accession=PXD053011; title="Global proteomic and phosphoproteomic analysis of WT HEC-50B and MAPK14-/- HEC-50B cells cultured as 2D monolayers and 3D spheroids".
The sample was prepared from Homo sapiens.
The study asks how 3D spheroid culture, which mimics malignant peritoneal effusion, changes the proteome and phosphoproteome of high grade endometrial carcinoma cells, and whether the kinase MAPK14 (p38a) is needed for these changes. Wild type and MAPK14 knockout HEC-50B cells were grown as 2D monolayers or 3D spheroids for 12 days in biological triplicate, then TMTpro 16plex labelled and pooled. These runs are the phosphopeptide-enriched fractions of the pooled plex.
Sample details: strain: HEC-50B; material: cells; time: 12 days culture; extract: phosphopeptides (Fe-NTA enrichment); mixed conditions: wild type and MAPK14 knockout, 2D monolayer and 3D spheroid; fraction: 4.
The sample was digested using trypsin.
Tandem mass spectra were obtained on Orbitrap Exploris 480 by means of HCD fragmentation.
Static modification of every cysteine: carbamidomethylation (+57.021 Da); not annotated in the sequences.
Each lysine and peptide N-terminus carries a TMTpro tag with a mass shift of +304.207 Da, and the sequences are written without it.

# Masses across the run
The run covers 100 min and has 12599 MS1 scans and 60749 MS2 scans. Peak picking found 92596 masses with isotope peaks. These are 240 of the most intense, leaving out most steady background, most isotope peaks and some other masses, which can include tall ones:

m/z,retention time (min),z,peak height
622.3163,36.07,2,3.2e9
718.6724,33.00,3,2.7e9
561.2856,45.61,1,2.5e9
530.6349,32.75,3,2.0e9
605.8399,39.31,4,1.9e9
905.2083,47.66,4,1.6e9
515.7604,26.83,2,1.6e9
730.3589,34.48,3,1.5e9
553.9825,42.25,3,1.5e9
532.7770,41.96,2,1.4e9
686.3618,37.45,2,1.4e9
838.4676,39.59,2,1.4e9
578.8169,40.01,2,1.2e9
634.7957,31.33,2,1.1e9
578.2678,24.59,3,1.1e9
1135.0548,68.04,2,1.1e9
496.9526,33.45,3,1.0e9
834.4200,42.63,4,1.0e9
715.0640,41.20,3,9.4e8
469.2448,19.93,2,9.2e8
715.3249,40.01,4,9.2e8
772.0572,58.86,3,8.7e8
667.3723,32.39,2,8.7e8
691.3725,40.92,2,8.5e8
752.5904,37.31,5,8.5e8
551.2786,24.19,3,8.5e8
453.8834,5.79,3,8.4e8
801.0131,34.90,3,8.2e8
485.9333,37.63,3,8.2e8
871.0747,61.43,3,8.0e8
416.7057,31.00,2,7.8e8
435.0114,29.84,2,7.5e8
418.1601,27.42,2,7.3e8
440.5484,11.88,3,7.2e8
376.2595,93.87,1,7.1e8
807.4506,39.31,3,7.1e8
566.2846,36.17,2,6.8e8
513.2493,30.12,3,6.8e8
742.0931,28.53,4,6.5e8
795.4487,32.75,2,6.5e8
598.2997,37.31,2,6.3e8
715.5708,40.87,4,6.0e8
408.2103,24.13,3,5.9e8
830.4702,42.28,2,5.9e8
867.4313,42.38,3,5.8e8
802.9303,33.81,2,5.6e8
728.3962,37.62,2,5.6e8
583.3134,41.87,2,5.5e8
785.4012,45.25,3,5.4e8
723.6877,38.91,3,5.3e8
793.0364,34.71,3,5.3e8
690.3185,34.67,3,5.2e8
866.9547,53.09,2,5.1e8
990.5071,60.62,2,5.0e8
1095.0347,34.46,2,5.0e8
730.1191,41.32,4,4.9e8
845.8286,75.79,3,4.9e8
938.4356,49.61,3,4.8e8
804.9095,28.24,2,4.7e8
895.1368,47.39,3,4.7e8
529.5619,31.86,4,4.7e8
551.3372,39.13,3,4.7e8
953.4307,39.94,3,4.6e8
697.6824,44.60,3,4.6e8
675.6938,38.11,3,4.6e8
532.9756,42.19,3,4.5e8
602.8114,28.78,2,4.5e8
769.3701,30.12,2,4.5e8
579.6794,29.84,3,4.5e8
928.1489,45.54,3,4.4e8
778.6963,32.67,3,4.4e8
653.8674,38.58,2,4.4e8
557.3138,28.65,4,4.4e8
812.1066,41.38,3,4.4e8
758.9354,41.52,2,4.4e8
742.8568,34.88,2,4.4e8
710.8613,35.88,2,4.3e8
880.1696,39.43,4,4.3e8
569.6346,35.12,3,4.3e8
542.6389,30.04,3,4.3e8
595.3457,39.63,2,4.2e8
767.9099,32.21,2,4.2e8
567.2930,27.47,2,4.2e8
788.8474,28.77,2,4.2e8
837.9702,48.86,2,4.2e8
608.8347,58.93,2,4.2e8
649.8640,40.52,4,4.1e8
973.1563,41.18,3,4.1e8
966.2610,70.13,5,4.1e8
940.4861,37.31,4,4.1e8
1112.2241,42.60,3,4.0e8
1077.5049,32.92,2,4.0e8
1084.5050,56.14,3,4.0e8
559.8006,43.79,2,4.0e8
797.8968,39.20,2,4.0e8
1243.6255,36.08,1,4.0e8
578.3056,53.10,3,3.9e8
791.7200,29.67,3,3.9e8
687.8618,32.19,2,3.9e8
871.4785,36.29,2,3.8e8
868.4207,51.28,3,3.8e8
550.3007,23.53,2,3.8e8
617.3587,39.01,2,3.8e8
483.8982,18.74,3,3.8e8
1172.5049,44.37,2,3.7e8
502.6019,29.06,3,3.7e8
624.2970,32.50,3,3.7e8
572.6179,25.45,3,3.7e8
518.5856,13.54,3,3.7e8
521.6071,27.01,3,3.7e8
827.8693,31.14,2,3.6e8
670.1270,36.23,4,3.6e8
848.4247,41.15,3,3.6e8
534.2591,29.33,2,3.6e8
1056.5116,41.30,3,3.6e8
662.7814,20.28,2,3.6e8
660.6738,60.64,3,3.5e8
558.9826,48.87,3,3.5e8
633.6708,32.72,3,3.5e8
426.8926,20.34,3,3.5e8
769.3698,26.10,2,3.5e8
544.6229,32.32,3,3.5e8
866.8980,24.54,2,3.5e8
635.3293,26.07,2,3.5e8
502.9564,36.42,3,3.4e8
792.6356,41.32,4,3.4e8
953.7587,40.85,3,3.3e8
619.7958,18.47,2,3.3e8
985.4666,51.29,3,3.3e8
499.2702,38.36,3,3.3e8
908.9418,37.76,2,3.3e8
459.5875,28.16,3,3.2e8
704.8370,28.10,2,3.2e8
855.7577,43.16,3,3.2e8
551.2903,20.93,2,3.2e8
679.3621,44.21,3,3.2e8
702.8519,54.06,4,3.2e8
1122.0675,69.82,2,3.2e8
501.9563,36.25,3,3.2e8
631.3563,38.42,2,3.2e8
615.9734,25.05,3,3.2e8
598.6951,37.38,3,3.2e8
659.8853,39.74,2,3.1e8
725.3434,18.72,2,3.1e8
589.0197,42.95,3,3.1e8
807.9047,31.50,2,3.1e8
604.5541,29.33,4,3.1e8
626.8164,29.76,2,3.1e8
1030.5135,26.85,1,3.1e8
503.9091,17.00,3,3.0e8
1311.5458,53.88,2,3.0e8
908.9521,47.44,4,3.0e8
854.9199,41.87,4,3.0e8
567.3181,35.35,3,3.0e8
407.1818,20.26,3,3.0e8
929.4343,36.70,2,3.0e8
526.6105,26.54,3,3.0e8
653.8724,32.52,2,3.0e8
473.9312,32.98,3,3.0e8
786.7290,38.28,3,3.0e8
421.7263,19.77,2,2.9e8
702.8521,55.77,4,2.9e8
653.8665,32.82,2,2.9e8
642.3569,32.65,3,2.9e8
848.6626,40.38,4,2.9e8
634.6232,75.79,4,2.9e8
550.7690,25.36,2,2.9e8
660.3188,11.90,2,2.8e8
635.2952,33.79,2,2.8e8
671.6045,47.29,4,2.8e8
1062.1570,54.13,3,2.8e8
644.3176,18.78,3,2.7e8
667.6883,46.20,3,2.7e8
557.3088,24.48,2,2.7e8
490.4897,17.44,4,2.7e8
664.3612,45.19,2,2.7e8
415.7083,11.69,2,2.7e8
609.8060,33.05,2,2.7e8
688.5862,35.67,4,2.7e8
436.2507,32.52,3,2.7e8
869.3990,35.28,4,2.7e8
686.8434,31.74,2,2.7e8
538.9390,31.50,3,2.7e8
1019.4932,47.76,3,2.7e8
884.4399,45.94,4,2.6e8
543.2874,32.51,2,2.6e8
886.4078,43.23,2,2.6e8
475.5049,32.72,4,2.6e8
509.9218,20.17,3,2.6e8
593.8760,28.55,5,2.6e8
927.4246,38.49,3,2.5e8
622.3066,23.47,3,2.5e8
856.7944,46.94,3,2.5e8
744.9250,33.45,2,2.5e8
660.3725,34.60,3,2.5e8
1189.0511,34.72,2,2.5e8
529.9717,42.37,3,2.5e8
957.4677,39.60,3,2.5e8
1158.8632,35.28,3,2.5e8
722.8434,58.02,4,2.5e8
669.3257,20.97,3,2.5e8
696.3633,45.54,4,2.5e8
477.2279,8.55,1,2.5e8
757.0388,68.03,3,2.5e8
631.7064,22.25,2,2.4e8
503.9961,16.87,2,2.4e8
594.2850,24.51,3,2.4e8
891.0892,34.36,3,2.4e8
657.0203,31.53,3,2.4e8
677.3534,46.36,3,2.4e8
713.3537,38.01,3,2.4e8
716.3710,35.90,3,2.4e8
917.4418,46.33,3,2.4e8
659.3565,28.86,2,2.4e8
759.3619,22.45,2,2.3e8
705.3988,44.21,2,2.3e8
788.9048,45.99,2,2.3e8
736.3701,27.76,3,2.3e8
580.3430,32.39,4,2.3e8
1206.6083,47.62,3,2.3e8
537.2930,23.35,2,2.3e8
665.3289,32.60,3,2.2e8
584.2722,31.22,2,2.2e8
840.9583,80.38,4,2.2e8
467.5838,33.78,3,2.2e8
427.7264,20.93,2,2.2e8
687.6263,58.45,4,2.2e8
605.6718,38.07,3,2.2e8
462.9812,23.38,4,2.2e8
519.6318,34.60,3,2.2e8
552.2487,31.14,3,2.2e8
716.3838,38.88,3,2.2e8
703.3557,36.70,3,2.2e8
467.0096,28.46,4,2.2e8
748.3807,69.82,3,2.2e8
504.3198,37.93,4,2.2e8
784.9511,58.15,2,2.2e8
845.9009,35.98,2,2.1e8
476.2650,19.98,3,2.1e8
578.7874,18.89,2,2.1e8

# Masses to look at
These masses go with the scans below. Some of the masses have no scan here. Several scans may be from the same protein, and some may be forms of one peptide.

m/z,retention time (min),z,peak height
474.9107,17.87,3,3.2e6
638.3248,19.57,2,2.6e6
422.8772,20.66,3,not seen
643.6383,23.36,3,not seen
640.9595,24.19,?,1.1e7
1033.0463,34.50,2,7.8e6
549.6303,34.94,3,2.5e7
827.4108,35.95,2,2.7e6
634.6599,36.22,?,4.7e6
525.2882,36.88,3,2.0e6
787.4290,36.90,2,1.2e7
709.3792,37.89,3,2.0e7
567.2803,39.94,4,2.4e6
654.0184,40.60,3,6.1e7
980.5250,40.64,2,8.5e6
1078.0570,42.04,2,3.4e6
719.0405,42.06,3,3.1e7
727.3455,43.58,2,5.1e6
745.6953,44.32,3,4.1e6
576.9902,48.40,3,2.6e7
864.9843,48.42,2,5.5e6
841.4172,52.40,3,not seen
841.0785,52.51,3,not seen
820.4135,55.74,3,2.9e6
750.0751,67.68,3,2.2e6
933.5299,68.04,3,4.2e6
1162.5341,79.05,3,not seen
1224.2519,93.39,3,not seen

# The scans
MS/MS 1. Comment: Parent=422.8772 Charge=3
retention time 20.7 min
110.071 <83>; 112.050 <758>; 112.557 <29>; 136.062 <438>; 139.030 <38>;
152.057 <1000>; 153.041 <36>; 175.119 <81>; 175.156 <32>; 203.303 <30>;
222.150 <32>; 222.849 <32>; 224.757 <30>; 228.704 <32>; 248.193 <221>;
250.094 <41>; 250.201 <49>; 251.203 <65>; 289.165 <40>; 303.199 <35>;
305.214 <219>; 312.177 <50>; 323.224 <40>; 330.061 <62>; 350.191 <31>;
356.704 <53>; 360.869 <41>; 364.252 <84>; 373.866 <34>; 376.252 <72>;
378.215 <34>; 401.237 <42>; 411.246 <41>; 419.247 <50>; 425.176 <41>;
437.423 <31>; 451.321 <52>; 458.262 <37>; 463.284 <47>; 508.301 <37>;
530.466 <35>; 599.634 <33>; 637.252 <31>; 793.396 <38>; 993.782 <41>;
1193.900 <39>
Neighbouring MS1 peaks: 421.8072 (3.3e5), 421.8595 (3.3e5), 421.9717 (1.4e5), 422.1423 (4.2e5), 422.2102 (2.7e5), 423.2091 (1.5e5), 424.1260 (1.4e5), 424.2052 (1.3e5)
Proposed sequence: ASES(+79.97)PVHR
Match confidence: 90%
Peaks accounted for:
- 110.071: immonium H
- 175.119: y_1
- 289.165: y_5-H3PO4 2+
- 305.214: whole tag
- 312.177: y_2
- 376.252: b_1
- 411.246: y_3
- 463.284: b_2
- 508.301: y_4
- 793.396: y_7-H3PO4

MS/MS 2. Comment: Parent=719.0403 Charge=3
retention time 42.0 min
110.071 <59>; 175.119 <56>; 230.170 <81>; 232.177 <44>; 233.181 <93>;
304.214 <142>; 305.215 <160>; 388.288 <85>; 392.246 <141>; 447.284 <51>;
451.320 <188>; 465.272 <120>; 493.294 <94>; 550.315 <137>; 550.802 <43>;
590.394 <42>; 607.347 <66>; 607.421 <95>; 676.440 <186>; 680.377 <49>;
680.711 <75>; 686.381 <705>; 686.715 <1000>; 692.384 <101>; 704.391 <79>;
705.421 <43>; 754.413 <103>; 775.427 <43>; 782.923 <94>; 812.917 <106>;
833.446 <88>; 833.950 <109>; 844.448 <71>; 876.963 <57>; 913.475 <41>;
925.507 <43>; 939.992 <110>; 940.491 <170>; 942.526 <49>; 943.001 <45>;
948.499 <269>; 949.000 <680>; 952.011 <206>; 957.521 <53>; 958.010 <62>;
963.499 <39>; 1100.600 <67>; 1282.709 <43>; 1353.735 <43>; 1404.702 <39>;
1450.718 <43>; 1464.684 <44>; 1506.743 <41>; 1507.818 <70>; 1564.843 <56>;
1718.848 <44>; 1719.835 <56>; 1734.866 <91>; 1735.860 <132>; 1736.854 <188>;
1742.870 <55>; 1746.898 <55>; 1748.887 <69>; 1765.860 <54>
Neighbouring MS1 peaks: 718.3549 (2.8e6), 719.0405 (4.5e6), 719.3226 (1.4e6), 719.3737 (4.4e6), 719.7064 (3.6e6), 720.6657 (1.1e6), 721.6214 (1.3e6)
Proposed sequence: STGPGAS(+79.97)LGTGYDRK
Match confidence: 99%
Peaks accounted for:
- 304.214: y_2 2+
- 305.215: whole tag
- 392.246: b_1
- 451.320: y_1
- 493.294: b_2
- 550.315: b_3
- 550.802: y_7 2+
- 590.394: y_2-NH3
- 607.347: y_8 2+
- 607.421: y_2
- 686.381: prec-H3PO4 3+
- 686.715: prec-H3PO4 3+ M+1
- 704.391: b_5
- 705.421: y_3-NH3
- 754.413: y_12-H3PO4 2+
- 775.427: b_6
- 782.923: y_13-H3PO4 2+
- 833.446: y_14-H3PO4 2+
- 833.950: y_14-H3PO4 2+ M+1
- 844.448: b_7-H3PO4
- 925.507: y_5-NH3
- 942.526: y_5
- 1100.600: y_7
- 1282.709: y_9-H3PO4
- 1353.735: y_10-H3PO4
- 1450.718: b_13-H3PO4
- 1507.818: y_12-H3PO4
- 1564.843: y_13-H3PO4

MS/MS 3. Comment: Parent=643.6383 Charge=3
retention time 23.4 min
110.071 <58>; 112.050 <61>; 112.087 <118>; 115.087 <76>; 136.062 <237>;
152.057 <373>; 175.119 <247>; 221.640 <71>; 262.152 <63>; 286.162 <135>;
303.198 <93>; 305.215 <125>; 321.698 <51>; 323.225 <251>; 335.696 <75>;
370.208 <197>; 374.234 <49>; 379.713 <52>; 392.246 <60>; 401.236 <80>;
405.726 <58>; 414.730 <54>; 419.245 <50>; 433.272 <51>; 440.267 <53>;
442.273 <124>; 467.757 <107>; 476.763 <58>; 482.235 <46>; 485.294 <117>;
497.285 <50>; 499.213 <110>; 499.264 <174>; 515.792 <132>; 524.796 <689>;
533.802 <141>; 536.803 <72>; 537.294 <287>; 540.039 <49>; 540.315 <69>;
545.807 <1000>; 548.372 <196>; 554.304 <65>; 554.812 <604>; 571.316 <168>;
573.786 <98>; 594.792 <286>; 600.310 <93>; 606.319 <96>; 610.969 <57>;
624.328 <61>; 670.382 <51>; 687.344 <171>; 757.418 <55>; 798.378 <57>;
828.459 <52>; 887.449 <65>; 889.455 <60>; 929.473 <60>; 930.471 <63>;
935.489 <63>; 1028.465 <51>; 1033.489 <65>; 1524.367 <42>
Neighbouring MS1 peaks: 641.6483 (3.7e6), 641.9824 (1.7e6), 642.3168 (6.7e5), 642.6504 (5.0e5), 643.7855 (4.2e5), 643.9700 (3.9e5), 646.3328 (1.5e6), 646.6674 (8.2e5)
Proposed sequence: HEVSASTQSTPAS(+79.97)SR
Match confidence: 80%
Other contenders: HEVSASTQSTPASS(+79.97)R, probability 10%; HEVSASTQST(+79.97)PASSR, probability 5%
Peaks accounted for, assuming the first:
- 110.071: immonium H
- 112.087: immonium R-NH3
- 175.119: y_1
- 221.640: b_1 2+
- 262.152: y_2
- 286.162: b_2 2+
- 305.215: whole tag
- 335.696: b_3 2+
- 370.208: b_4-H2O 2+
- 405.726: b_5-H2O 2+
- 414.730: b_5 2+
- 442.273: b_1
- 499.264: y_5-H3PO4
- 571.316: b_2
- 600.310: y_6-H3PO4
- 670.382: b_3
- 687.344: y_7-H3PO4
- 757.418: b_4
- 828.459: b_5

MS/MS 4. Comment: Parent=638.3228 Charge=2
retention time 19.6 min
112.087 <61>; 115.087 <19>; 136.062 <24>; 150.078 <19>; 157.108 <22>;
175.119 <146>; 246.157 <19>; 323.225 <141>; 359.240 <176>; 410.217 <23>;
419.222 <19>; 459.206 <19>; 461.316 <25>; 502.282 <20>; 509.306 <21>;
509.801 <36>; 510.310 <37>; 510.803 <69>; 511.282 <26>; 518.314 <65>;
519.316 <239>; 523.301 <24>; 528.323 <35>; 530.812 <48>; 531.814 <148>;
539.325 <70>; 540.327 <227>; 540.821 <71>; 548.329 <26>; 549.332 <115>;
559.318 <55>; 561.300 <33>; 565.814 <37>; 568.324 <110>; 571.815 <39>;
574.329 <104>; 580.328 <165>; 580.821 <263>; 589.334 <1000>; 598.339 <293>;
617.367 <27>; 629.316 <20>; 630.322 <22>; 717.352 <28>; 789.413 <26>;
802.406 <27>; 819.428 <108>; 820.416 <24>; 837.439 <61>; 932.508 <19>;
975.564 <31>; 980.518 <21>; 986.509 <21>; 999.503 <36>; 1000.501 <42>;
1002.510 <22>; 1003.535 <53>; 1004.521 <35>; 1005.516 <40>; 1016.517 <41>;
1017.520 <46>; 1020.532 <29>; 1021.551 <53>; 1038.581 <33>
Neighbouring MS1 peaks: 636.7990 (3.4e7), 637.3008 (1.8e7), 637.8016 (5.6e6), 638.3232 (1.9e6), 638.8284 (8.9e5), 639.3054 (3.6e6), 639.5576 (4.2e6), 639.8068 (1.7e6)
Proposed sequence: RSS(+79.97)SDIAR
Match confidence: 75%
Other contenders: RS(+79.97)SSDIAR, probability 20%
Peaks accounted for, assuming the first:
- 112.087: immonium R-NH3
- 157.108: y_1-H2O
- 175.119: y_1
- 246.157: y_2
- 359.240: y_3
- 410.217: b_5-H3PO4 2+
- 459.206: b_5 2+
- 461.316: b_1
- 502.282: b_7-H3PO4 2+
- 561.300: y_5
- 589.334: prec-H3PO4 2+
- 617.367: b_3-H3PO4
- 629.316: prec-H2O 2+
- 630.322: y_6-H3PO4
- 717.352: y_7-H3PO4
- 819.428: b_5-H3PO4
- 932.508: b_6-H3PO4

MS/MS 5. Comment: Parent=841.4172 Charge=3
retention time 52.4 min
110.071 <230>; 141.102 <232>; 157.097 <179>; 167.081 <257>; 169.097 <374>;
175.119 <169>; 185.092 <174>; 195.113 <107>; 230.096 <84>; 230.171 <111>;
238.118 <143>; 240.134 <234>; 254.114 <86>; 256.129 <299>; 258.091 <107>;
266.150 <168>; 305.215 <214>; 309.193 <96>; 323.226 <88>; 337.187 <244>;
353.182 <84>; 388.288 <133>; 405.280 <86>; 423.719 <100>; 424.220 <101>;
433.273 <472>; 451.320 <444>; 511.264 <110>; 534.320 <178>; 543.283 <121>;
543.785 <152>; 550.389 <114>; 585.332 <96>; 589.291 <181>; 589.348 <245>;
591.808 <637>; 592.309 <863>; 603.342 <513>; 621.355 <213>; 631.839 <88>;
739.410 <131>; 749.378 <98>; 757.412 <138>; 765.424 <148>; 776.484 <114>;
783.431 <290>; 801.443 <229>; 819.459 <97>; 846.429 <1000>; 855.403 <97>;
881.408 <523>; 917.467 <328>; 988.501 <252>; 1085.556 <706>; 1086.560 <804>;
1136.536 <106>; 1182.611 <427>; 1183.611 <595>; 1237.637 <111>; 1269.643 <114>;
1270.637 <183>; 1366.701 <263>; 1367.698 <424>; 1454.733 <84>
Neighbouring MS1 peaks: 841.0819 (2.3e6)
Proposed sequence: QTSPTPAS(+79.97)PSPPAAPCPFVAR with an M+2 precursor
Match confidence: 45%
Other contenders: QTS(+79.97)PTPASPSPPAAPCPFVAR with an M+2 precursor, probability 35%; QTSPT(+79.97)PASPSPPAAPCPFVAR with an M+2 precursor, probability 20%
Peaks accounted for, assuming the first:
- 141.102: internal PA-CO
- 157.097: internal SP-CO
- 167.081: internal SP-H2O
- 169.097: internal PA
- 175.119: y_1
- 185.092: internal SP
- 195.113: internal PP
- 230.096: internal PC-CO
- 240.134: internal PAA
- 258.091: internal PC
- 266.150: internal PPA
- 305.215: whole tag
- 337.187: internal PPAA
- 353.182: internal SPPA
- 405.280: a_1
- 423.719: y_7 2+
- 424.220: y_7 2+ M+1
- 433.273: b_1
- 534.320: b_2
- 543.283: y_10 2+
- 543.785: y_10 2+ M+1
- 589.348: y_5
- 591.808: y_11 2+
- 592.309: y_11 2+ M+1
- 603.342: b_3-H2O
- 621.355: b_3
- 749.378: y_6
- 801.443: b_5-H2O
- 819.459: b_5
- 846.429: y_7
- 917.467: y_8
- 988.501: y_9
- 1085.556: y_10
- 1086.560: y_10 M+1
- 1136.536: b_8-H2O
- 1182.611: y_11
- 1183.611: y_11 M+1
- 1269.643: y_12
- 1270.637: y_12 M+1
- 1366.701: y_13
- 1367.698: y_13 M+1

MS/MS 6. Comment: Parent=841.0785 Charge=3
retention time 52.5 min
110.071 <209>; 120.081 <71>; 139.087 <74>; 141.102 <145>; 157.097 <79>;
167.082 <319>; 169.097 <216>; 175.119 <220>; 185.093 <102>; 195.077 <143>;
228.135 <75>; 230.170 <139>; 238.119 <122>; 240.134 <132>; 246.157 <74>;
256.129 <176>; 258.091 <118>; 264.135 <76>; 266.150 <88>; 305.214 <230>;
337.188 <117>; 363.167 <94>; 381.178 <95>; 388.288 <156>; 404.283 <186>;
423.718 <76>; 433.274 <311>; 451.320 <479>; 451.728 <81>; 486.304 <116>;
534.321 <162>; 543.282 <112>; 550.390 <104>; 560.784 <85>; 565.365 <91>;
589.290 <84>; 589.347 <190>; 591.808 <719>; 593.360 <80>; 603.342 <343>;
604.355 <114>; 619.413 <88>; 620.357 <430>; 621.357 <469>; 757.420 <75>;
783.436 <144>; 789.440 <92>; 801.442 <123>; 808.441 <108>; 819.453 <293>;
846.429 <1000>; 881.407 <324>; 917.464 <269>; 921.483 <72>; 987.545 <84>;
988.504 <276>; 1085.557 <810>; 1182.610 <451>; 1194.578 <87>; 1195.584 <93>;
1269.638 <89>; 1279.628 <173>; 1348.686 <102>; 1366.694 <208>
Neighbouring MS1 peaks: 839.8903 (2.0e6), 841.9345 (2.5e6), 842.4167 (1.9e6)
Proposed sequence: QTSPTPAS(+79.97)PSPPAAPCPFVAR with an M+1 precursor
Match confidence: 99%
Peaks accounted for:
- 120.081: immonium F
- 141.102: internal PA-CO
- 157.097: internal SP-CO
- 167.082: internal SP-H2O
- 169.097: internal PA
- 175.119: y_1
- 185.093: internal SP
- 240.134: internal PAA
- 246.157: y_2
- 258.091: internal PC
- 266.150: internal PPA
- 305.214: whole tag
- 337.188: internal PPAA
- 423.718: y_7 2+
- 433.274: b_1
- 534.321: b_2
- 543.282: y_10 2+
- 589.347: y_5
- 591.808: y_11 2+
- 593.360: a_3
- 603.342: b_3-H2O
- 621.357: b_3
- 801.442: b_5-H2O
- 819.453: b_5
- 846.429: y_7
- 917.464: y_8
- 987.545: b_7
- 988.504: y_9
- 1085.557: y_10
- 1182.610: y_11
- 1269.638: y_12
- 1348.686: y_13-H2O
- 1366.694: y_13

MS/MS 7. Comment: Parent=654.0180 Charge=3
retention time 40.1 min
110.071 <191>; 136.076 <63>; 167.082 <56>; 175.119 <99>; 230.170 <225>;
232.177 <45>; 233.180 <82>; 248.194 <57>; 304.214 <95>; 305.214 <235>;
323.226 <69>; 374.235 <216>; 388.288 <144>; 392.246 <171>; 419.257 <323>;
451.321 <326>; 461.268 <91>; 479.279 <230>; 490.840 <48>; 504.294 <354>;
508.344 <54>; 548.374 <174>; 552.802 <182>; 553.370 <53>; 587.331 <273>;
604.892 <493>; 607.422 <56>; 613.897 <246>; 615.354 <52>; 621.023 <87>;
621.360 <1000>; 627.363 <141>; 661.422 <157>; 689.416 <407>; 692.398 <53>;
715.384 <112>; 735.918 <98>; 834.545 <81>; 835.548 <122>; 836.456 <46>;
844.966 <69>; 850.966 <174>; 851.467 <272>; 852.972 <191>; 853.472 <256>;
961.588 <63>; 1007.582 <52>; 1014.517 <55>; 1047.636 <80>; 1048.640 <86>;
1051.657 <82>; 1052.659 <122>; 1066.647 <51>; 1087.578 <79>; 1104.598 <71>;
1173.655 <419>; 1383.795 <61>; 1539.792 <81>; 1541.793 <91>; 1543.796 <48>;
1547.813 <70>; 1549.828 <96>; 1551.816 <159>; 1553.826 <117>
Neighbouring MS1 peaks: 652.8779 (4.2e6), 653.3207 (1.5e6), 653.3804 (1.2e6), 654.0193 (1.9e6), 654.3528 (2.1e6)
Proposed sequence: SSPIPS(+79.97)PTSDRK
Match confidence: 99%
Peaks accounted for:
- 304.214: y_2 2+
- 305.214: whole tag
- 392.246: b_1
- 451.321: y_1
- 461.268: b_2-H2O
- 479.279: b_2
- 504.294: y_6 2+
- 587.331: y_8-H3PO4 2+
- 607.422: y_2
- 621.360: prec-H3PO4 3+
- 661.422: a_4
- 689.416: b_4
- 692.398: y_10-H3PO4 2+
- 735.918: y_11-H3PO4 2+
- 1007.582: y_6
- 1173.655: y_8-H3PO4
- 1383.795: y_10-H3PO4

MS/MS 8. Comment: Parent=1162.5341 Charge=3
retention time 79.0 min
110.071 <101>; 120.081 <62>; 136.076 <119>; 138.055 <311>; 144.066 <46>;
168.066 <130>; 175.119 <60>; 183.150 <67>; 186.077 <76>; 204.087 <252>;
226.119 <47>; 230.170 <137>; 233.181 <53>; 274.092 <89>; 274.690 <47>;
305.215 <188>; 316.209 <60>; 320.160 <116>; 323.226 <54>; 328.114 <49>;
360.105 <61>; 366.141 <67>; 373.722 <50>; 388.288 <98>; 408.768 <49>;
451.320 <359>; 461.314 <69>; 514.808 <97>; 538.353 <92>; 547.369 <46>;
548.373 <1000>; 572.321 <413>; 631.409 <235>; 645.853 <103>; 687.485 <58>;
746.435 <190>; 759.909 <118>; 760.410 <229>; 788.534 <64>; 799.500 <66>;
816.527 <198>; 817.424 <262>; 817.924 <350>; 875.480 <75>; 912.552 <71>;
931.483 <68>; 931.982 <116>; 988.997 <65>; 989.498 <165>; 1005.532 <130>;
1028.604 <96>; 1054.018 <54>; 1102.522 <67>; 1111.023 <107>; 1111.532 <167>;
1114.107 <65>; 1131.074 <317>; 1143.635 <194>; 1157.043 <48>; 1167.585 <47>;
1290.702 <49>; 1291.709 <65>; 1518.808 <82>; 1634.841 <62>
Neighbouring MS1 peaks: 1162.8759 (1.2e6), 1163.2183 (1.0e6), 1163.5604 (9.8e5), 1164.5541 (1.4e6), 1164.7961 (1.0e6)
Proposed sequence: RILEPDDFLDDLDDEDYEEDT(+79.97)PK
Match confidence: 99%
Peaks accounted for:
- 120.081: immonium F
- 136.076: immonium Y
- 274.690: y_2 2+
- 305.215: whole tag
- 316.209: y_3-H3PO4 2+
- 328.114: internal PDD
- 360.105: internal DDE
- 373.722: y_4-H3PO4 2+
- 408.768: b_4 2+
- 451.320: y_1
- 461.314: b_1
- 514.808: b_6 2+
- 548.373: y_2
- 572.321: b_7 2+
- 631.409: y_3-H3PO4
- 645.853: b_8 2+
- 687.485: b_3
- 746.435: y_4-H3PO4
- 759.909: b_10 2+
- 788.534: a_4
- 799.500: b_4-NH3
- 816.527: b_4
- 817.424: b_11 2+
- 817.924: b_11 2+ M+1
- 875.480: y_5-H3PO4
- 931.483: b_13 2+
- 931.982: b_13 2+ M+1
- 988.997: b_14 2+
- 1028.604: b_6
- 1102.522: b_16-NH3 2+
- 1111.023: b_16 2+
- 1111.532: b_16 2+ M+1
- 1143.635: b_7
- 1167.585: y_7-H3PO4
- 1290.702: b_8
- 1291.709: b_8 M+1
- 1518.808: b_10

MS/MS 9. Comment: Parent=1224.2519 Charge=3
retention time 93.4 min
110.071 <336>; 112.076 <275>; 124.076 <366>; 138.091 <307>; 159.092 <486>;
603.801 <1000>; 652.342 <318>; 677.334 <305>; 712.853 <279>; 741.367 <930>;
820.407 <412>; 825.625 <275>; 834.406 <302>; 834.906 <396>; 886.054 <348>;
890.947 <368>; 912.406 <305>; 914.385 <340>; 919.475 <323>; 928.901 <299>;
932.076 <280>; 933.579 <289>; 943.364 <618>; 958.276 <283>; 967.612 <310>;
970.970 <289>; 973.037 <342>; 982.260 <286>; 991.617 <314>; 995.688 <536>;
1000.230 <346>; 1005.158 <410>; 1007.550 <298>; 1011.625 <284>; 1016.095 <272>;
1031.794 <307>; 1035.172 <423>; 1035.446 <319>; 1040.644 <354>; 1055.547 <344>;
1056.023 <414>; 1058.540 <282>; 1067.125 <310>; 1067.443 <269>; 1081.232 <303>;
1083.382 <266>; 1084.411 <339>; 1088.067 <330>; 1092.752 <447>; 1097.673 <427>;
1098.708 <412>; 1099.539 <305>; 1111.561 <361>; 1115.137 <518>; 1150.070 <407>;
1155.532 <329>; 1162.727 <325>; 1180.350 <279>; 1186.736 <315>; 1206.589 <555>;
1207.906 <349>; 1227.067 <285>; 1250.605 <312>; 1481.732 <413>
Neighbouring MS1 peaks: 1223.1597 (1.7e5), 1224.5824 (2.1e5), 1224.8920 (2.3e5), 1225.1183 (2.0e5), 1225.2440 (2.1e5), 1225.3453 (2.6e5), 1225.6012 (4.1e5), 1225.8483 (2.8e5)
Proposed sequence: RSDAEEVDFAGWLCSTIGLNQPST(+79.97)PTHAAGV
Match confidence: 55%
Other contenders: RSDAEEVDFAGWLCSTIGLNQPS(+79.97)TPTHAAGV, probability 30%
Peaks accounted for, assuming the first:
- 110.071: immonium H
- 159.092: immonium W
- 603.801: b_8 2+
- 652.342: y_7
- 677.334: b_9 2+
- 712.853: b_10 2+
- 741.367: b_11 2+
- 834.406: b_12 2+
- 834.906: b_12 2+ M+1
- 890.947: b_13 2+
- 919.475: y_10-H3PO4
- 970.970: b_14 2+
- 1150.070: b_18 2+
- 1206.589: b_8
- 1481.732: b_11

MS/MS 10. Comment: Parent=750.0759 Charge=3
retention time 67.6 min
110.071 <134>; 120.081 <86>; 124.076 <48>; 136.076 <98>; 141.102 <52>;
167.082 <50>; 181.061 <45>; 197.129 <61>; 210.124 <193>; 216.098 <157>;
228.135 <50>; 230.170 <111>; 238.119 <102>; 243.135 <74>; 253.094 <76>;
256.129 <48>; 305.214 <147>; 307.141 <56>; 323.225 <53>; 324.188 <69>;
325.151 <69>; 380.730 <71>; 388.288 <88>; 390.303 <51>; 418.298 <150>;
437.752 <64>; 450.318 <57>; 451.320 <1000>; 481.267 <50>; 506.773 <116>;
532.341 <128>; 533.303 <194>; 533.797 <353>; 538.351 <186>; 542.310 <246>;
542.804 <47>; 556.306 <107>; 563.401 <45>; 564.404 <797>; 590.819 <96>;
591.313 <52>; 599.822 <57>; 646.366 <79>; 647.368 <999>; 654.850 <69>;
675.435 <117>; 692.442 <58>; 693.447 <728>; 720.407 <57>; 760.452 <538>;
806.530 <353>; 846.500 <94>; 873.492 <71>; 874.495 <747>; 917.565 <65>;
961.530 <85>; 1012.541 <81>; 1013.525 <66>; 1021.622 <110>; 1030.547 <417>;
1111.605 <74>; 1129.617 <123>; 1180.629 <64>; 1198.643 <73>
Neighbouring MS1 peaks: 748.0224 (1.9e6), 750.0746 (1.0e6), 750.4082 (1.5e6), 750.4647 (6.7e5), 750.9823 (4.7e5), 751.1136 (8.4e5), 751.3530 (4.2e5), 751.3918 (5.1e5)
Proposed sequence: LNDLNSS(+79.97)VSQLELK
Match confidence: 95%
Peaks accounted for:
- 216.098: internal SQ
- 228.135: internal LN
- 243.135: internal LE
- 305.214: whole tag
- 390.303: a_1
- 418.298: b_1
- 451.320: y_1
- 532.341: b_2
- 564.404: y_2
- 647.368: b_3
- 675.435: y_3-H2O
- 693.447: y_3
- 760.452: b_4
- 806.530: y_4
- 846.500: a_5
- 874.495: b_5
- 917.565: y_5-NH3
- 961.530: b_6
- 1021.622: y_6
- 1030.547: b_7-H3PO4
- 1129.617: b_8-H3PO4

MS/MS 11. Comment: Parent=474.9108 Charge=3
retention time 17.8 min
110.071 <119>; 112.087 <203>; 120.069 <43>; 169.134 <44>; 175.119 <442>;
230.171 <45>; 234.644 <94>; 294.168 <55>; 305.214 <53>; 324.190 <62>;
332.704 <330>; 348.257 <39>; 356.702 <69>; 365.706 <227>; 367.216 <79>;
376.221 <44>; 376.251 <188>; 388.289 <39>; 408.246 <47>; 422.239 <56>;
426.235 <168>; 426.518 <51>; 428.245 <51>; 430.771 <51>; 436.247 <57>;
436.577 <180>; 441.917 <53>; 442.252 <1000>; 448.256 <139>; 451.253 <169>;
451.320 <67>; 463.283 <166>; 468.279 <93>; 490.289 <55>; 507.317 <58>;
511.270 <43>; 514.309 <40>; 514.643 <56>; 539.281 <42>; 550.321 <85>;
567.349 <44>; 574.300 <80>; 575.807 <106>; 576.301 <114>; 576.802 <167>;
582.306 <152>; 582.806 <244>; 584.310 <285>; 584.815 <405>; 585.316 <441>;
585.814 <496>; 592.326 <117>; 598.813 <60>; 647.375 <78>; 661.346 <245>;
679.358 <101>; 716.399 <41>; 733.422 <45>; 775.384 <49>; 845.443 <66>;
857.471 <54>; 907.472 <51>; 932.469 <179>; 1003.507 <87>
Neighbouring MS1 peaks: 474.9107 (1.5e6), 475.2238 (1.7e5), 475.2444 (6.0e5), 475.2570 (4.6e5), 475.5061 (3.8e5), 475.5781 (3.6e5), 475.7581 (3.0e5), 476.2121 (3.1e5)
Against scan 1, the neutral mass is about 156.10 Da heavier. Recurring here: scan 1's b_1, b_2 and y_1. Moved by the same mass: that scan's y_2 to 468.279 (y_3 here), y_3 to 567.349 (y_4 here).
Proposed sequence: ASES(+79.97)PVHRR
Match confidence: 99%
Peaks accounted for:
- 110.071: immonium H
- 112.087: immonium R-NH3
- 175.119: y_1
- 234.644: y_3 2+
- 294.168: internal HR
- 305.214: whole tag
- 324.190: y_5-NH3 2+
- 332.704: y_5 2+
- 348.257: a_1
- 367.216: y_6-H3PO4 2+
- 376.251: b_1
- 442.252: prec-H3PO4 3+
- 451.253: y_3-NH3
- 463.283: b_2
- 468.279: y_3
- 490.289: internal PVHR
- 550.321: y_4-NH3
- 567.349: y_4
- 592.326: b_3
- 647.375: y_5-NH3
- 661.346: b_4-H3PO4
- 733.422: y_6-H3PO4
- 857.471: b_6-H3PO4

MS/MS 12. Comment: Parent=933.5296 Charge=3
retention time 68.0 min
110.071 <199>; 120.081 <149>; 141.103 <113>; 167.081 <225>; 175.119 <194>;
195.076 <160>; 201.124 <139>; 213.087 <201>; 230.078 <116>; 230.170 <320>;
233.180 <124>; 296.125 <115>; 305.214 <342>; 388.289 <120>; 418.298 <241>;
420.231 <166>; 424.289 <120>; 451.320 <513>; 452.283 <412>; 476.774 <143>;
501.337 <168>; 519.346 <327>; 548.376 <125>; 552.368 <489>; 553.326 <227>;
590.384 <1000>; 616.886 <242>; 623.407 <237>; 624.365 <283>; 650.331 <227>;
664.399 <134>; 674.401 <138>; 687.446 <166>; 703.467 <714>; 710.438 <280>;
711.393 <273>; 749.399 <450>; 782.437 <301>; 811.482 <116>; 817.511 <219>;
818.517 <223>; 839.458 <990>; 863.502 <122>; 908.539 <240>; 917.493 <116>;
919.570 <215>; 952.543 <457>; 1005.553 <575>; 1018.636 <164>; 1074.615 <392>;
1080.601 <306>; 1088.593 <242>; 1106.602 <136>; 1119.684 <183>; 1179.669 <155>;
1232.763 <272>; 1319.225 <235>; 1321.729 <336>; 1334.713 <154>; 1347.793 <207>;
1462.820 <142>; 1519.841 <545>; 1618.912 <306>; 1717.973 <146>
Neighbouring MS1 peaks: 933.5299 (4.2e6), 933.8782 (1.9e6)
Proposed sequence: IM(+15.99)SHLGPHLNVVNLLGACTK
Match confidence: 60%
Peaks accounted for:
- 110.071: immonium H
- 305.214: whole tag
- 418.298: b_1
- 451.320: y_1
- 501.337: b_2-CH4SO
- 552.368: y_2
- 624.365: a_3
- 1519.841: b_11
- 1618.912: b_12

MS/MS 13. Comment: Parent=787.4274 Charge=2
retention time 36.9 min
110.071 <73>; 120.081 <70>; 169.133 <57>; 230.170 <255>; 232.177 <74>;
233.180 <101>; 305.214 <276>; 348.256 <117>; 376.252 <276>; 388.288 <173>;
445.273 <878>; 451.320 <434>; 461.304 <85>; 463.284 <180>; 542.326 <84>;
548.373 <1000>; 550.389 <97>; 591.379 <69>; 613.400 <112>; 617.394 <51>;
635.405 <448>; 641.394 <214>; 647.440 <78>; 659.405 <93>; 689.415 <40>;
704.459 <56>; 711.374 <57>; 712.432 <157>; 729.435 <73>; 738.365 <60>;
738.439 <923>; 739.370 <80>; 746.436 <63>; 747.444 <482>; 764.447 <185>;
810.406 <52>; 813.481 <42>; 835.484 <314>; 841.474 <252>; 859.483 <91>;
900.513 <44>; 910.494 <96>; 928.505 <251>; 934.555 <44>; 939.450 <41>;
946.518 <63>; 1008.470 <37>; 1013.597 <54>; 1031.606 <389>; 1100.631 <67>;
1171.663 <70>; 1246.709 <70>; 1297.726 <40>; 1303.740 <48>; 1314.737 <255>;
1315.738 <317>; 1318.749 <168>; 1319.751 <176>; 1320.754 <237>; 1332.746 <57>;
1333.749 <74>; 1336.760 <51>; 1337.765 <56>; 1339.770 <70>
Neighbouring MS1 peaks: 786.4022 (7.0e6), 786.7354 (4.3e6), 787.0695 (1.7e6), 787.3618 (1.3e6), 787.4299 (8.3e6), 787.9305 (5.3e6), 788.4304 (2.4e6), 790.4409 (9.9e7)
Proposed sequence: AS(+79.97)PVAESPK
Match confidence: 99%
Peaks accounted for:
- 305.214: whole tag
- 348.256: a_1
- 376.252: b_1
- 445.273: b_2-H3PO4
- 451.320: y_1
- 542.326: b_3-H3PO4
- 548.373: y_2
- 617.394: y_3-H2O
- 635.405: y_3
- 641.394: b_4-H3PO4
- 711.374: a_4
- 712.432: b_5-H3PO4
- 738.439: prec-H3PO4 2+
- 739.370: b_4
- 746.436: y_4-H2O
- 764.447: y_4
- 810.406: b_5
- 835.484: y_5
- 841.474: b_6-H3PO4
- 928.505: b_7-H3PO4
- 934.555: y_6
- 939.450: b_6
- 1008.470: b_7-H2O
- 1013.597: y_7-H2O
- 1031.606: y_7
- 1100.631: y_8-H3PO4

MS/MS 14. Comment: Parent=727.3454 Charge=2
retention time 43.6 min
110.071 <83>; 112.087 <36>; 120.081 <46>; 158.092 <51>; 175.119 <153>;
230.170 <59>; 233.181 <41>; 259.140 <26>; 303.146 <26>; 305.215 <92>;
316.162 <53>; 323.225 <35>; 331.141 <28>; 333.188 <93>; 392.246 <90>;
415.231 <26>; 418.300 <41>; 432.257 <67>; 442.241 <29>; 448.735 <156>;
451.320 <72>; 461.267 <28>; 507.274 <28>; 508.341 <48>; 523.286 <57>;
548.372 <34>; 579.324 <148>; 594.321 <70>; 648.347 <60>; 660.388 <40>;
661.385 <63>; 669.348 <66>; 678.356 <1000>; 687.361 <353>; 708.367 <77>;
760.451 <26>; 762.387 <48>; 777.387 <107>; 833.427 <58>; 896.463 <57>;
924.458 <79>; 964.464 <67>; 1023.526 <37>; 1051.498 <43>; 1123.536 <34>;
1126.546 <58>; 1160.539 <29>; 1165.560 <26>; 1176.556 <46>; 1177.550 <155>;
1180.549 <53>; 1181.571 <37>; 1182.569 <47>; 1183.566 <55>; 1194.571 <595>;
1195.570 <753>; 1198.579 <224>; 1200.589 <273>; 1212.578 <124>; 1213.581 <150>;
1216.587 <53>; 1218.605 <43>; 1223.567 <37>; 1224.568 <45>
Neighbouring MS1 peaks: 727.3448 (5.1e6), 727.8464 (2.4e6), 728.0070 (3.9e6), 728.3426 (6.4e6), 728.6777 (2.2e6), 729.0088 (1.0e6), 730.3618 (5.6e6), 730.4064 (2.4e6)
Proposed sequence: SMANS(+79.97)FVGTR
Match confidence: 99%
Peaks accounted for:
- 112.087: immonium R-NH3
- 120.081: immonium F
- 158.092: y_1-NH3
- 175.119: y_1
- 259.140: y_2-NH3
- 305.215: whole tag
- 316.162: y_3-NH3
- 333.188: y_3
- 392.246: b_1
- 415.231: y_4-NH3
- 432.257: y_4
- 523.286: b_2
- 579.324: y_5
- 594.321: b_3
- 648.347: y_6-H3PO4
- 678.356: prec-H3PO4 2+
- 708.367: b_4
- 762.387: y_7-H3PO4
- 777.387: b_5-H3PO4
- 833.427: y_8-H3PO4
- 924.458: b_6-H3PO4
- 964.464: y_9-H3PO4
- 1023.526: b_7-H3PO4

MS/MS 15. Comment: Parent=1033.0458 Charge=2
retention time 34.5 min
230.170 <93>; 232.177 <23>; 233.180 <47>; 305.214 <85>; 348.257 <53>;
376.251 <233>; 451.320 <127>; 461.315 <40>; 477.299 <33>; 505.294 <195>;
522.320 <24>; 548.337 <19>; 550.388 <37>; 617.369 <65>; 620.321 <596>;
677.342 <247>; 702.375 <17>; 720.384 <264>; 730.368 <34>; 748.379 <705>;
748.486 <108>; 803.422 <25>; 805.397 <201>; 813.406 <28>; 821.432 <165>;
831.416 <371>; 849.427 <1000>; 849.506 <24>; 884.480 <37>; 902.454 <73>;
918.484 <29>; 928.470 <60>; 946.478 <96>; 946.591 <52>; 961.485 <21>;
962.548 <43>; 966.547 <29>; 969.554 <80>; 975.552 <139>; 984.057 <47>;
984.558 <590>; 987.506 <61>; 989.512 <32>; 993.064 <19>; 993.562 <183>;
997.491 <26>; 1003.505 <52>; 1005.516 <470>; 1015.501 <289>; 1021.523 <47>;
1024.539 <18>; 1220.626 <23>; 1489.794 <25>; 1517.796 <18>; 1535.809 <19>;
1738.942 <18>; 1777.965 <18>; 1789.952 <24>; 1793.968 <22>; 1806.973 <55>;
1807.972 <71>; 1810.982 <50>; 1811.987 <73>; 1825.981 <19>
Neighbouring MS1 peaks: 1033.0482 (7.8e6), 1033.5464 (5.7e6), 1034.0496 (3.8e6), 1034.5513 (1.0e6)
Proposed sequence: RSS(+79.97)TSSEPTPTVK
Match confidence: 40%
Other contenders: RSSTSS(+79.97)EPTPTVK, probability 15%; RSSTS(+79.97)SEPTPTVK, probability 15%; RSST(+79.97)SSEPTPTVK, probability 10%
Peaks accounted for, assuming the first:
- 305.214: whole tag
- 451.320: y_1
- 461.315: b_1
- 550.388: y_2
- 617.369: b_3-H3PO4
- 748.486: y_4
- 946.591: y_6
- 984.057: prec-H3PO4 2+
- 1021.523: b_7-H3PO4
- 1024.539: prec-NH3 2+

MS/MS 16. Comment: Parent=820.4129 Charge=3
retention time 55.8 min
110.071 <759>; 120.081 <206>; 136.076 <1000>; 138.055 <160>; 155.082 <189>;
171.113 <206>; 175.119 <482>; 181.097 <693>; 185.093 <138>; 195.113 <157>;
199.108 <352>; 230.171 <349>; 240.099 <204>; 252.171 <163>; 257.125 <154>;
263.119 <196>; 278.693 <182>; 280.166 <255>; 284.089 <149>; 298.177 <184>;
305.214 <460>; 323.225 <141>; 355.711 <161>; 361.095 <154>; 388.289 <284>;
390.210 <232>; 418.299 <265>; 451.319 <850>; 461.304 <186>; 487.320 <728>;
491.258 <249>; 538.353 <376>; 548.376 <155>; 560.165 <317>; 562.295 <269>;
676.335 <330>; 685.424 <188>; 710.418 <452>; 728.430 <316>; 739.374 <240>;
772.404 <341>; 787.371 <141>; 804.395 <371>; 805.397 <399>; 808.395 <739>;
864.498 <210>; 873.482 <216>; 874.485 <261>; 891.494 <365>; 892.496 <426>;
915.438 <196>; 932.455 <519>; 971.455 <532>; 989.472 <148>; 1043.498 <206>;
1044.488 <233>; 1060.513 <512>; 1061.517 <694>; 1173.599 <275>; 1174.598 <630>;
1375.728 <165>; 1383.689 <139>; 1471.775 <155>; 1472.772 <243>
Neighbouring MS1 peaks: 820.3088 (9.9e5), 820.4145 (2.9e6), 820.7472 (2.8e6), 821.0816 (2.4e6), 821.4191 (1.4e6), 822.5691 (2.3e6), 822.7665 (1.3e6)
Proposed sequence: LS(+79.97)PGSYPTVIQQQNATSQR
Match confidence: 99%
Peaks accounted for:
- 136.076: immonium Y
- 175.119: y_1
- 280.166: internal PTV-H2O
- 298.177: internal PTV
- 305.214: whole tag
- 390.210: y_3
- 418.299: b_1
- 487.320: b_2-H3PO4
- 491.258: y_4
- 562.295: y_5
- 676.335: y_6
- 728.430: b_5-H3PO4
- 739.374: b_4
- 787.371: y_7-NH3
- 804.395: y_7
- 808.395: b_5-H2O
- 891.494: b_6-H3PO4
- 932.455: y_8
- 971.455: b_6-H2O
- 989.472: b_6
- 1060.513: y_9
- 1173.599: y_10

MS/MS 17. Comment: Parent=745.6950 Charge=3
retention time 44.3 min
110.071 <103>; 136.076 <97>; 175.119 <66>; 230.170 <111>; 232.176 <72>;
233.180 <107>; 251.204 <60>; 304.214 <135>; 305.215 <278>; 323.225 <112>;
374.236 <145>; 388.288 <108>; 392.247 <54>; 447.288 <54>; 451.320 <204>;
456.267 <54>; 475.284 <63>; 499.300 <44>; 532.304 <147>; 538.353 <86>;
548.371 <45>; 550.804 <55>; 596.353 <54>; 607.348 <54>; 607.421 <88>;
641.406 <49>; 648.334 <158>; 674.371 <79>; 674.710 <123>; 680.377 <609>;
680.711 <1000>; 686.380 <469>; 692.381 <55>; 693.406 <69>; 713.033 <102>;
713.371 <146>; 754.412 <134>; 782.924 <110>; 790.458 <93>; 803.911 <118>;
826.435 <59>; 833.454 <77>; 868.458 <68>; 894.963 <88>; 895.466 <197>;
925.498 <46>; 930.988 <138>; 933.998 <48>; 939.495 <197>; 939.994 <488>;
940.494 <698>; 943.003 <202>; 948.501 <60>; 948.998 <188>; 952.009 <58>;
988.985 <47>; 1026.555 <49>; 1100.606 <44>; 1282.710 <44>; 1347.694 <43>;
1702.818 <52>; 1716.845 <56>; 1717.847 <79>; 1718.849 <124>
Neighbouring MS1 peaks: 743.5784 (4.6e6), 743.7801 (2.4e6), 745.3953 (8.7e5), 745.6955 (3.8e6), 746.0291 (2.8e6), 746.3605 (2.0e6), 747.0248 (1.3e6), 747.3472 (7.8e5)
Compared with scan 2, the neutral mass is about 79.96 Da heavier. Shared peaks include scan 2's y_1, y_2, y_2 2+, y_7, y_7 2+ and y_8 2+.
Proposed sequence: S(+79.97)TGPGAS(+79.97)LGTGYDRK
Match confidence: 50%
Other contenders: ST(+79.97)GPGAS(+79.97)LGTGYDRK, probability 50%
Peaks accounted for, assuming the first:
- 136.076: immonium Y
- 304.214: y_2 2+
- 305.215: whole tag
- 451.320: y_1
- 475.284: b_2-H3PO4
- 532.304: b_3-H3PO4
- 550.804: y_7 2+
- 607.348: y_8 2+
- 607.421: y_2
- 686.380: b_5-H3PO4
- 713.033: prec-H3PO4 3+
- 713.371: prec-H3PO4 3+ M+1
- 754.412: y_12-H3PO4 2+
- 782.924: y_13-H3PO4 2+
- 833.454: y_14-H3PO4 2+
- 925.498: y_5-NH3
- 1026.555: y_6-NH3
- 1100.606: y_7
- 1282.710: y_9-H3PO4

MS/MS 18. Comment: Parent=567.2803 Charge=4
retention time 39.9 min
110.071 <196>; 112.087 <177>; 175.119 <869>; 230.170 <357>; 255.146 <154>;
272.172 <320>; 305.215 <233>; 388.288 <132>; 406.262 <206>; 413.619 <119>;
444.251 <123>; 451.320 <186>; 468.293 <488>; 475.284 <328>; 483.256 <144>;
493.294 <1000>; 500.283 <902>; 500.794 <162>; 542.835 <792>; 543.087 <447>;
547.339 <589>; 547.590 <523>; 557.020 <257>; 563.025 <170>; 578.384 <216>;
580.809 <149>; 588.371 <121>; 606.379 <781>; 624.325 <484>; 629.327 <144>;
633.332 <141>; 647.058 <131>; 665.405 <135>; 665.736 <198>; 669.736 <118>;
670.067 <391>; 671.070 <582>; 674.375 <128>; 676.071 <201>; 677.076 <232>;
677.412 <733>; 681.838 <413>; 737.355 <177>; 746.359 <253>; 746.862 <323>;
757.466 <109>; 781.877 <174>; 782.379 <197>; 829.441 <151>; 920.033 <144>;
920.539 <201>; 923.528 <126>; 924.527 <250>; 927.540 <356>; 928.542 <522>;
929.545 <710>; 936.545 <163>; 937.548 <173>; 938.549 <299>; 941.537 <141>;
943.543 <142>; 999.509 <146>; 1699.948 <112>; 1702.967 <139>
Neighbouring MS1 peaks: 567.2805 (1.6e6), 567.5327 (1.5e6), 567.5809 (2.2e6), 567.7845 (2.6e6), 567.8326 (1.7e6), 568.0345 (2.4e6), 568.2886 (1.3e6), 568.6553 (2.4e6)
Proposed sequence: TSLAEDSCLGRHS(+79.97)PVPR
Match confidence: 99%
Peaks accounted for:
- 110.071: immonium H
- 112.087: immonium R-NH3
- 175.119: y_1
- 255.146: y_2-NH3
- 272.172: y_2
- 305.215: whole tag
- 406.262: b_1
- 444.251: y_8-H3PO4 2+
- 468.293: y_4
- 475.284: b_2-H2O
- 493.294: b_2
- 500.794: y_9-H3PO4 2+
- 563.025: prec-NH3 4+
- 578.384: a_3
- 580.809: y_10-H3PO4 2+
- 588.371: b_3-H2O
- 606.379: b_3
- 624.325: y_11-H3PO4 2+
- 674.375: y_6-H3PO4
- 677.412: b_4
- 681.838: y_12-H3PO4 2+
- 746.359: y_13-H3PO4 2+
- 746.862: y_13-H3PO4 2+ M+1
- 781.877: y_14-H3PO4 2+
- 782.379: y_14-H3PO4 2+ M+1

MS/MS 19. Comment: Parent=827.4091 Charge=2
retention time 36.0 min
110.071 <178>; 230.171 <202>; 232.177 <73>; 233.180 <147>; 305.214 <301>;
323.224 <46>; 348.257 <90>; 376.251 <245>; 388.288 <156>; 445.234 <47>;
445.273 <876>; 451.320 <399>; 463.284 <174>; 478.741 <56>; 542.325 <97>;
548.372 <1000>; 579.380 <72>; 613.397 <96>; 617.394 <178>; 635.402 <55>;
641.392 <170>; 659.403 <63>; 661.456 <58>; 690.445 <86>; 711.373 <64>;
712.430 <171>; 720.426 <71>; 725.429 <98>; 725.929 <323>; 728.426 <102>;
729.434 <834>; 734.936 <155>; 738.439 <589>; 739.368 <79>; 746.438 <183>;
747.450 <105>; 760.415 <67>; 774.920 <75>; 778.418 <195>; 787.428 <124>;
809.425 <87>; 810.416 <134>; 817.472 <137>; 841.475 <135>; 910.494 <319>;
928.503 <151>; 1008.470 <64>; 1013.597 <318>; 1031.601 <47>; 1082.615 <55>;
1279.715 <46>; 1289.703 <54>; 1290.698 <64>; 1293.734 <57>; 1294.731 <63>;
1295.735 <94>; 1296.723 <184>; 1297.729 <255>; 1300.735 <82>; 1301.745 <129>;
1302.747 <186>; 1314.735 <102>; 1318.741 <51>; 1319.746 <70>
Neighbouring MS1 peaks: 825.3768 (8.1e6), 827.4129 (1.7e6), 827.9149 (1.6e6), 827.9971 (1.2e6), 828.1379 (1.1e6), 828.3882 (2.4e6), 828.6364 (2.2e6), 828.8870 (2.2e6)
Relative to scan 13, this peptide measures about 79.96 Da heavier. Shared peaks include scan 13's b_1, b_4, b_5, y_1 and y_2.
Proposed sequence: AS(+79.97)PVAES(+79.97)PK
Match confidence: 99%
Peaks accounted for:
- 305.214: whole tag
- 348.257: a_1
- 376.251: b_1
- 445.273: b_2-H3PO4
- 451.320: y_1
- 542.325: b_3-H3PO4
- 548.372: y_2
- 617.394: y_3-H3PO4
- 641.392: b_4-H3PO4
- 711.373: a_4
- 712.430: b_5-H3PO4
- 739.368: b_4
- 746.438: y_4-H3PO4
- 778.418: prec-H3PO4 2+
- 810.416: b_5
- 817.472: y_5-H3PO4
- 841.475: b_6-H3PO4
- 1008.470: b_7-H3PO4
- 1013.597: y_7-H3PO4

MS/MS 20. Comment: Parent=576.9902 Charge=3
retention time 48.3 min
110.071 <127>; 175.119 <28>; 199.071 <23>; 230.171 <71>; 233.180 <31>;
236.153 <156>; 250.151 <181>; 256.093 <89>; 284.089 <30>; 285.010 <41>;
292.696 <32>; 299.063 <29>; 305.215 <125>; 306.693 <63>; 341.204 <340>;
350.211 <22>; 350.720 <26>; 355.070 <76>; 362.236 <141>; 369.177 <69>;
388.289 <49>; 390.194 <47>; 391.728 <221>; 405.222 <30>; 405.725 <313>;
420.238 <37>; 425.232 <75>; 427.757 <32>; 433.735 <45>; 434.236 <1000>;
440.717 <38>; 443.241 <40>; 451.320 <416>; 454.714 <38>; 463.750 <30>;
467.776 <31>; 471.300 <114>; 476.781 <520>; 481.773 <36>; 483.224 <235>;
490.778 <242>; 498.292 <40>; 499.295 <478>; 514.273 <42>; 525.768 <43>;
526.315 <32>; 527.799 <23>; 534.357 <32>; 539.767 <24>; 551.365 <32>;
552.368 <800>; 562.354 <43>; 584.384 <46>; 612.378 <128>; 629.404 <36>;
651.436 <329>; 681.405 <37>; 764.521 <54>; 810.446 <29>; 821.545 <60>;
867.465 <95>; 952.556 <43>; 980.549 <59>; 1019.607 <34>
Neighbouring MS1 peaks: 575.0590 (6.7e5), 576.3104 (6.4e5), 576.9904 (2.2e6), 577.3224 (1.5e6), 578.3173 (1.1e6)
Proposed sequence: GHLS(+79.97)EGLVTK
Match confidence: 99%
Peaks accounted for:
- 110.071: immonium H
- 250.151: b_2 2+
- 305.215: whole tag
- 306.693: b_3 2+
- 341.204: b_4-H3PO4 2+
- 362.236: b_1
- 390.194: b_4 2+
- 405.725: b_5-H3PO4 2+
- 434.236: b_6-H3PO4 2+
- 451.320: y_1
- 454.714: b_5 2+
- 471.300: a_2
- 483.224: b_6 2+
- 490.778: b_7-H3PO4 2+
- 499.295: b_2
- 534.357: y_2-H2O
- 539.767: b_7 2+
- 552.368: y_2
- 584.384: a_3
- 612.378: b_3
- 651.436: y_3
- 681.405: b_4-H3PO4
- 764.521: y_4
- 810.446: b_5-H3PO4
- 821.545: y_5
- 867.465: b_6-H3PO4
- 980.549: b_7-H3PO4
- 1019.607: y_7-H3PO4

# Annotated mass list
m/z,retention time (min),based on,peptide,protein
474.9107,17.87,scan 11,ASES(+79.97)PVHRR,PLPP6
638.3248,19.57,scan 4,RSS(+79.97)SDIAR (site uncertain),PHC1
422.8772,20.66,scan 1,ASES(+79.97)PVHR,PLPP6
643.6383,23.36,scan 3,HEVSASTQSTPAS(+79.97)SR (site uncertain),SPTBN1
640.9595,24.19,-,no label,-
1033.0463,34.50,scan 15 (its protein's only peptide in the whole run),RSS(+79.97)TSSEPTPTVK (only a guess),"SPECC1L, if the peptide is right (rests on one peptide)"
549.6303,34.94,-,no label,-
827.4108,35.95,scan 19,AS(+79.97)PVAES(+79.97)PK,PHC1
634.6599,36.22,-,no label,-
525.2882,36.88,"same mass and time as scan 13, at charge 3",AS(+79.97)PVAESPK,PHC1
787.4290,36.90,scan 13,AS(+79.97)PVAESPK,PHC1
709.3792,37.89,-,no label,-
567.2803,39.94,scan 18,TSLAEDSCLGRHS(+79.97)PVPR,NFATC2
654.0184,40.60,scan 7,SSPIPS(+79.97)PTSDRK,SPTBN1
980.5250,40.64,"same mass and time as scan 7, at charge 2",SSPIPS(+79.97)PTSDRK,SPTBN1
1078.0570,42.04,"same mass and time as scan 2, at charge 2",STGPGAS(+79.97)LGTGYDRK,CLDN3
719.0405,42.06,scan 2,STGPGAS(+79.97)LGTGYDRK,CLDN3
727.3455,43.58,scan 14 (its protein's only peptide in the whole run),SMANS(+79.97)FVGTR,MAP2K1 (or a close relative) (rests on one peptide)
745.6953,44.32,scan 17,S(+79.97)TGPGAS(+79.97)LGTGYDRK (site uncertain),CLDN3
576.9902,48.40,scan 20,GHLS(+79.97)EGLVTK,MAPK6
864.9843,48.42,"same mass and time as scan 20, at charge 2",GHLS(+79.97)EGLVTK,MAPK6
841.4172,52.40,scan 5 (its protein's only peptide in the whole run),QTSPTPAS(+79.97)PSPPAAPCPFVAR with an M+2 precursor (site uncertain),TMEM131 (rests on one peptide)
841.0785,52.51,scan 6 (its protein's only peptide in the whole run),QTSPTPAS(+79.97)PSPPAAPCPFVAR with an M+1 precursor,TMEM131 (rests on one peptide)
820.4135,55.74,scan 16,LS(+79.97)PGSYPTVIQQQNATSQR,NFATC2
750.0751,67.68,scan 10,LNDLNSS(+79.97)VSQLELK,MAPK6
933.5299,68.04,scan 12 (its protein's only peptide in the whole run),IM(+15.99)SHLGPHLNVVNLLGACTK (uncertain),"PDGFRB, if the peptide is right (rests on one peptide)"
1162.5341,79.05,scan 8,RILEPDDFLDDLDDEDYEEDT(+79.97)PK,DPF2
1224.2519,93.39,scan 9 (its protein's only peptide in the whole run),RSDAEEVDFAGWLCSTIGLNQPST(+79.97)PTHAAGV (site uncertain),MAP2K1 (rests on one peptide)

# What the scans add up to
- Scans 1 and 11: 2 peptides of Polyisoprenoid diphosphate/phosphate phosphohydrolase PLPP6 (PLPP6, Q8IY26). These scans cover residues 60-68 of its 295 residues.
- Scans 3 and 7: 2 peptides of Spectrin beta chain, non-erythrocytic 1 (SPTBN1, Q01082). These scans cover residues 2164-2175 and 2311-2325 of its 2364 residues.
- Scans 4, 13 and 19: 2 peptides of Polyhomeotic-like protein 1 (PHC1, P78364). These scans cover residues 663-671 and 860-867 of its 1004 residues.
- Scans 9 and 14: 2 peptides of Dual specificity mitogen-activated protein kinase kinase 1 (MAP2K1, Q02750). These scans cover residues 218-227 and 363-393 of its 393 residues. 1 of the peptides could also come from a close relative.
- Scans 10 and 20: 2 peptides of Mitogen-activated protein kinase 6 (MAPK6, Q16659). These scans cover residues 186-195 and 550-563 of its 721 residues.
- Scans 16 and 18: 2 peptides of Nuclear factor of activated T-cells, cytoplasmic 2 (NFATC2, Q13469). These scans cover residues 224-240 and 855-873 of its 925 residues.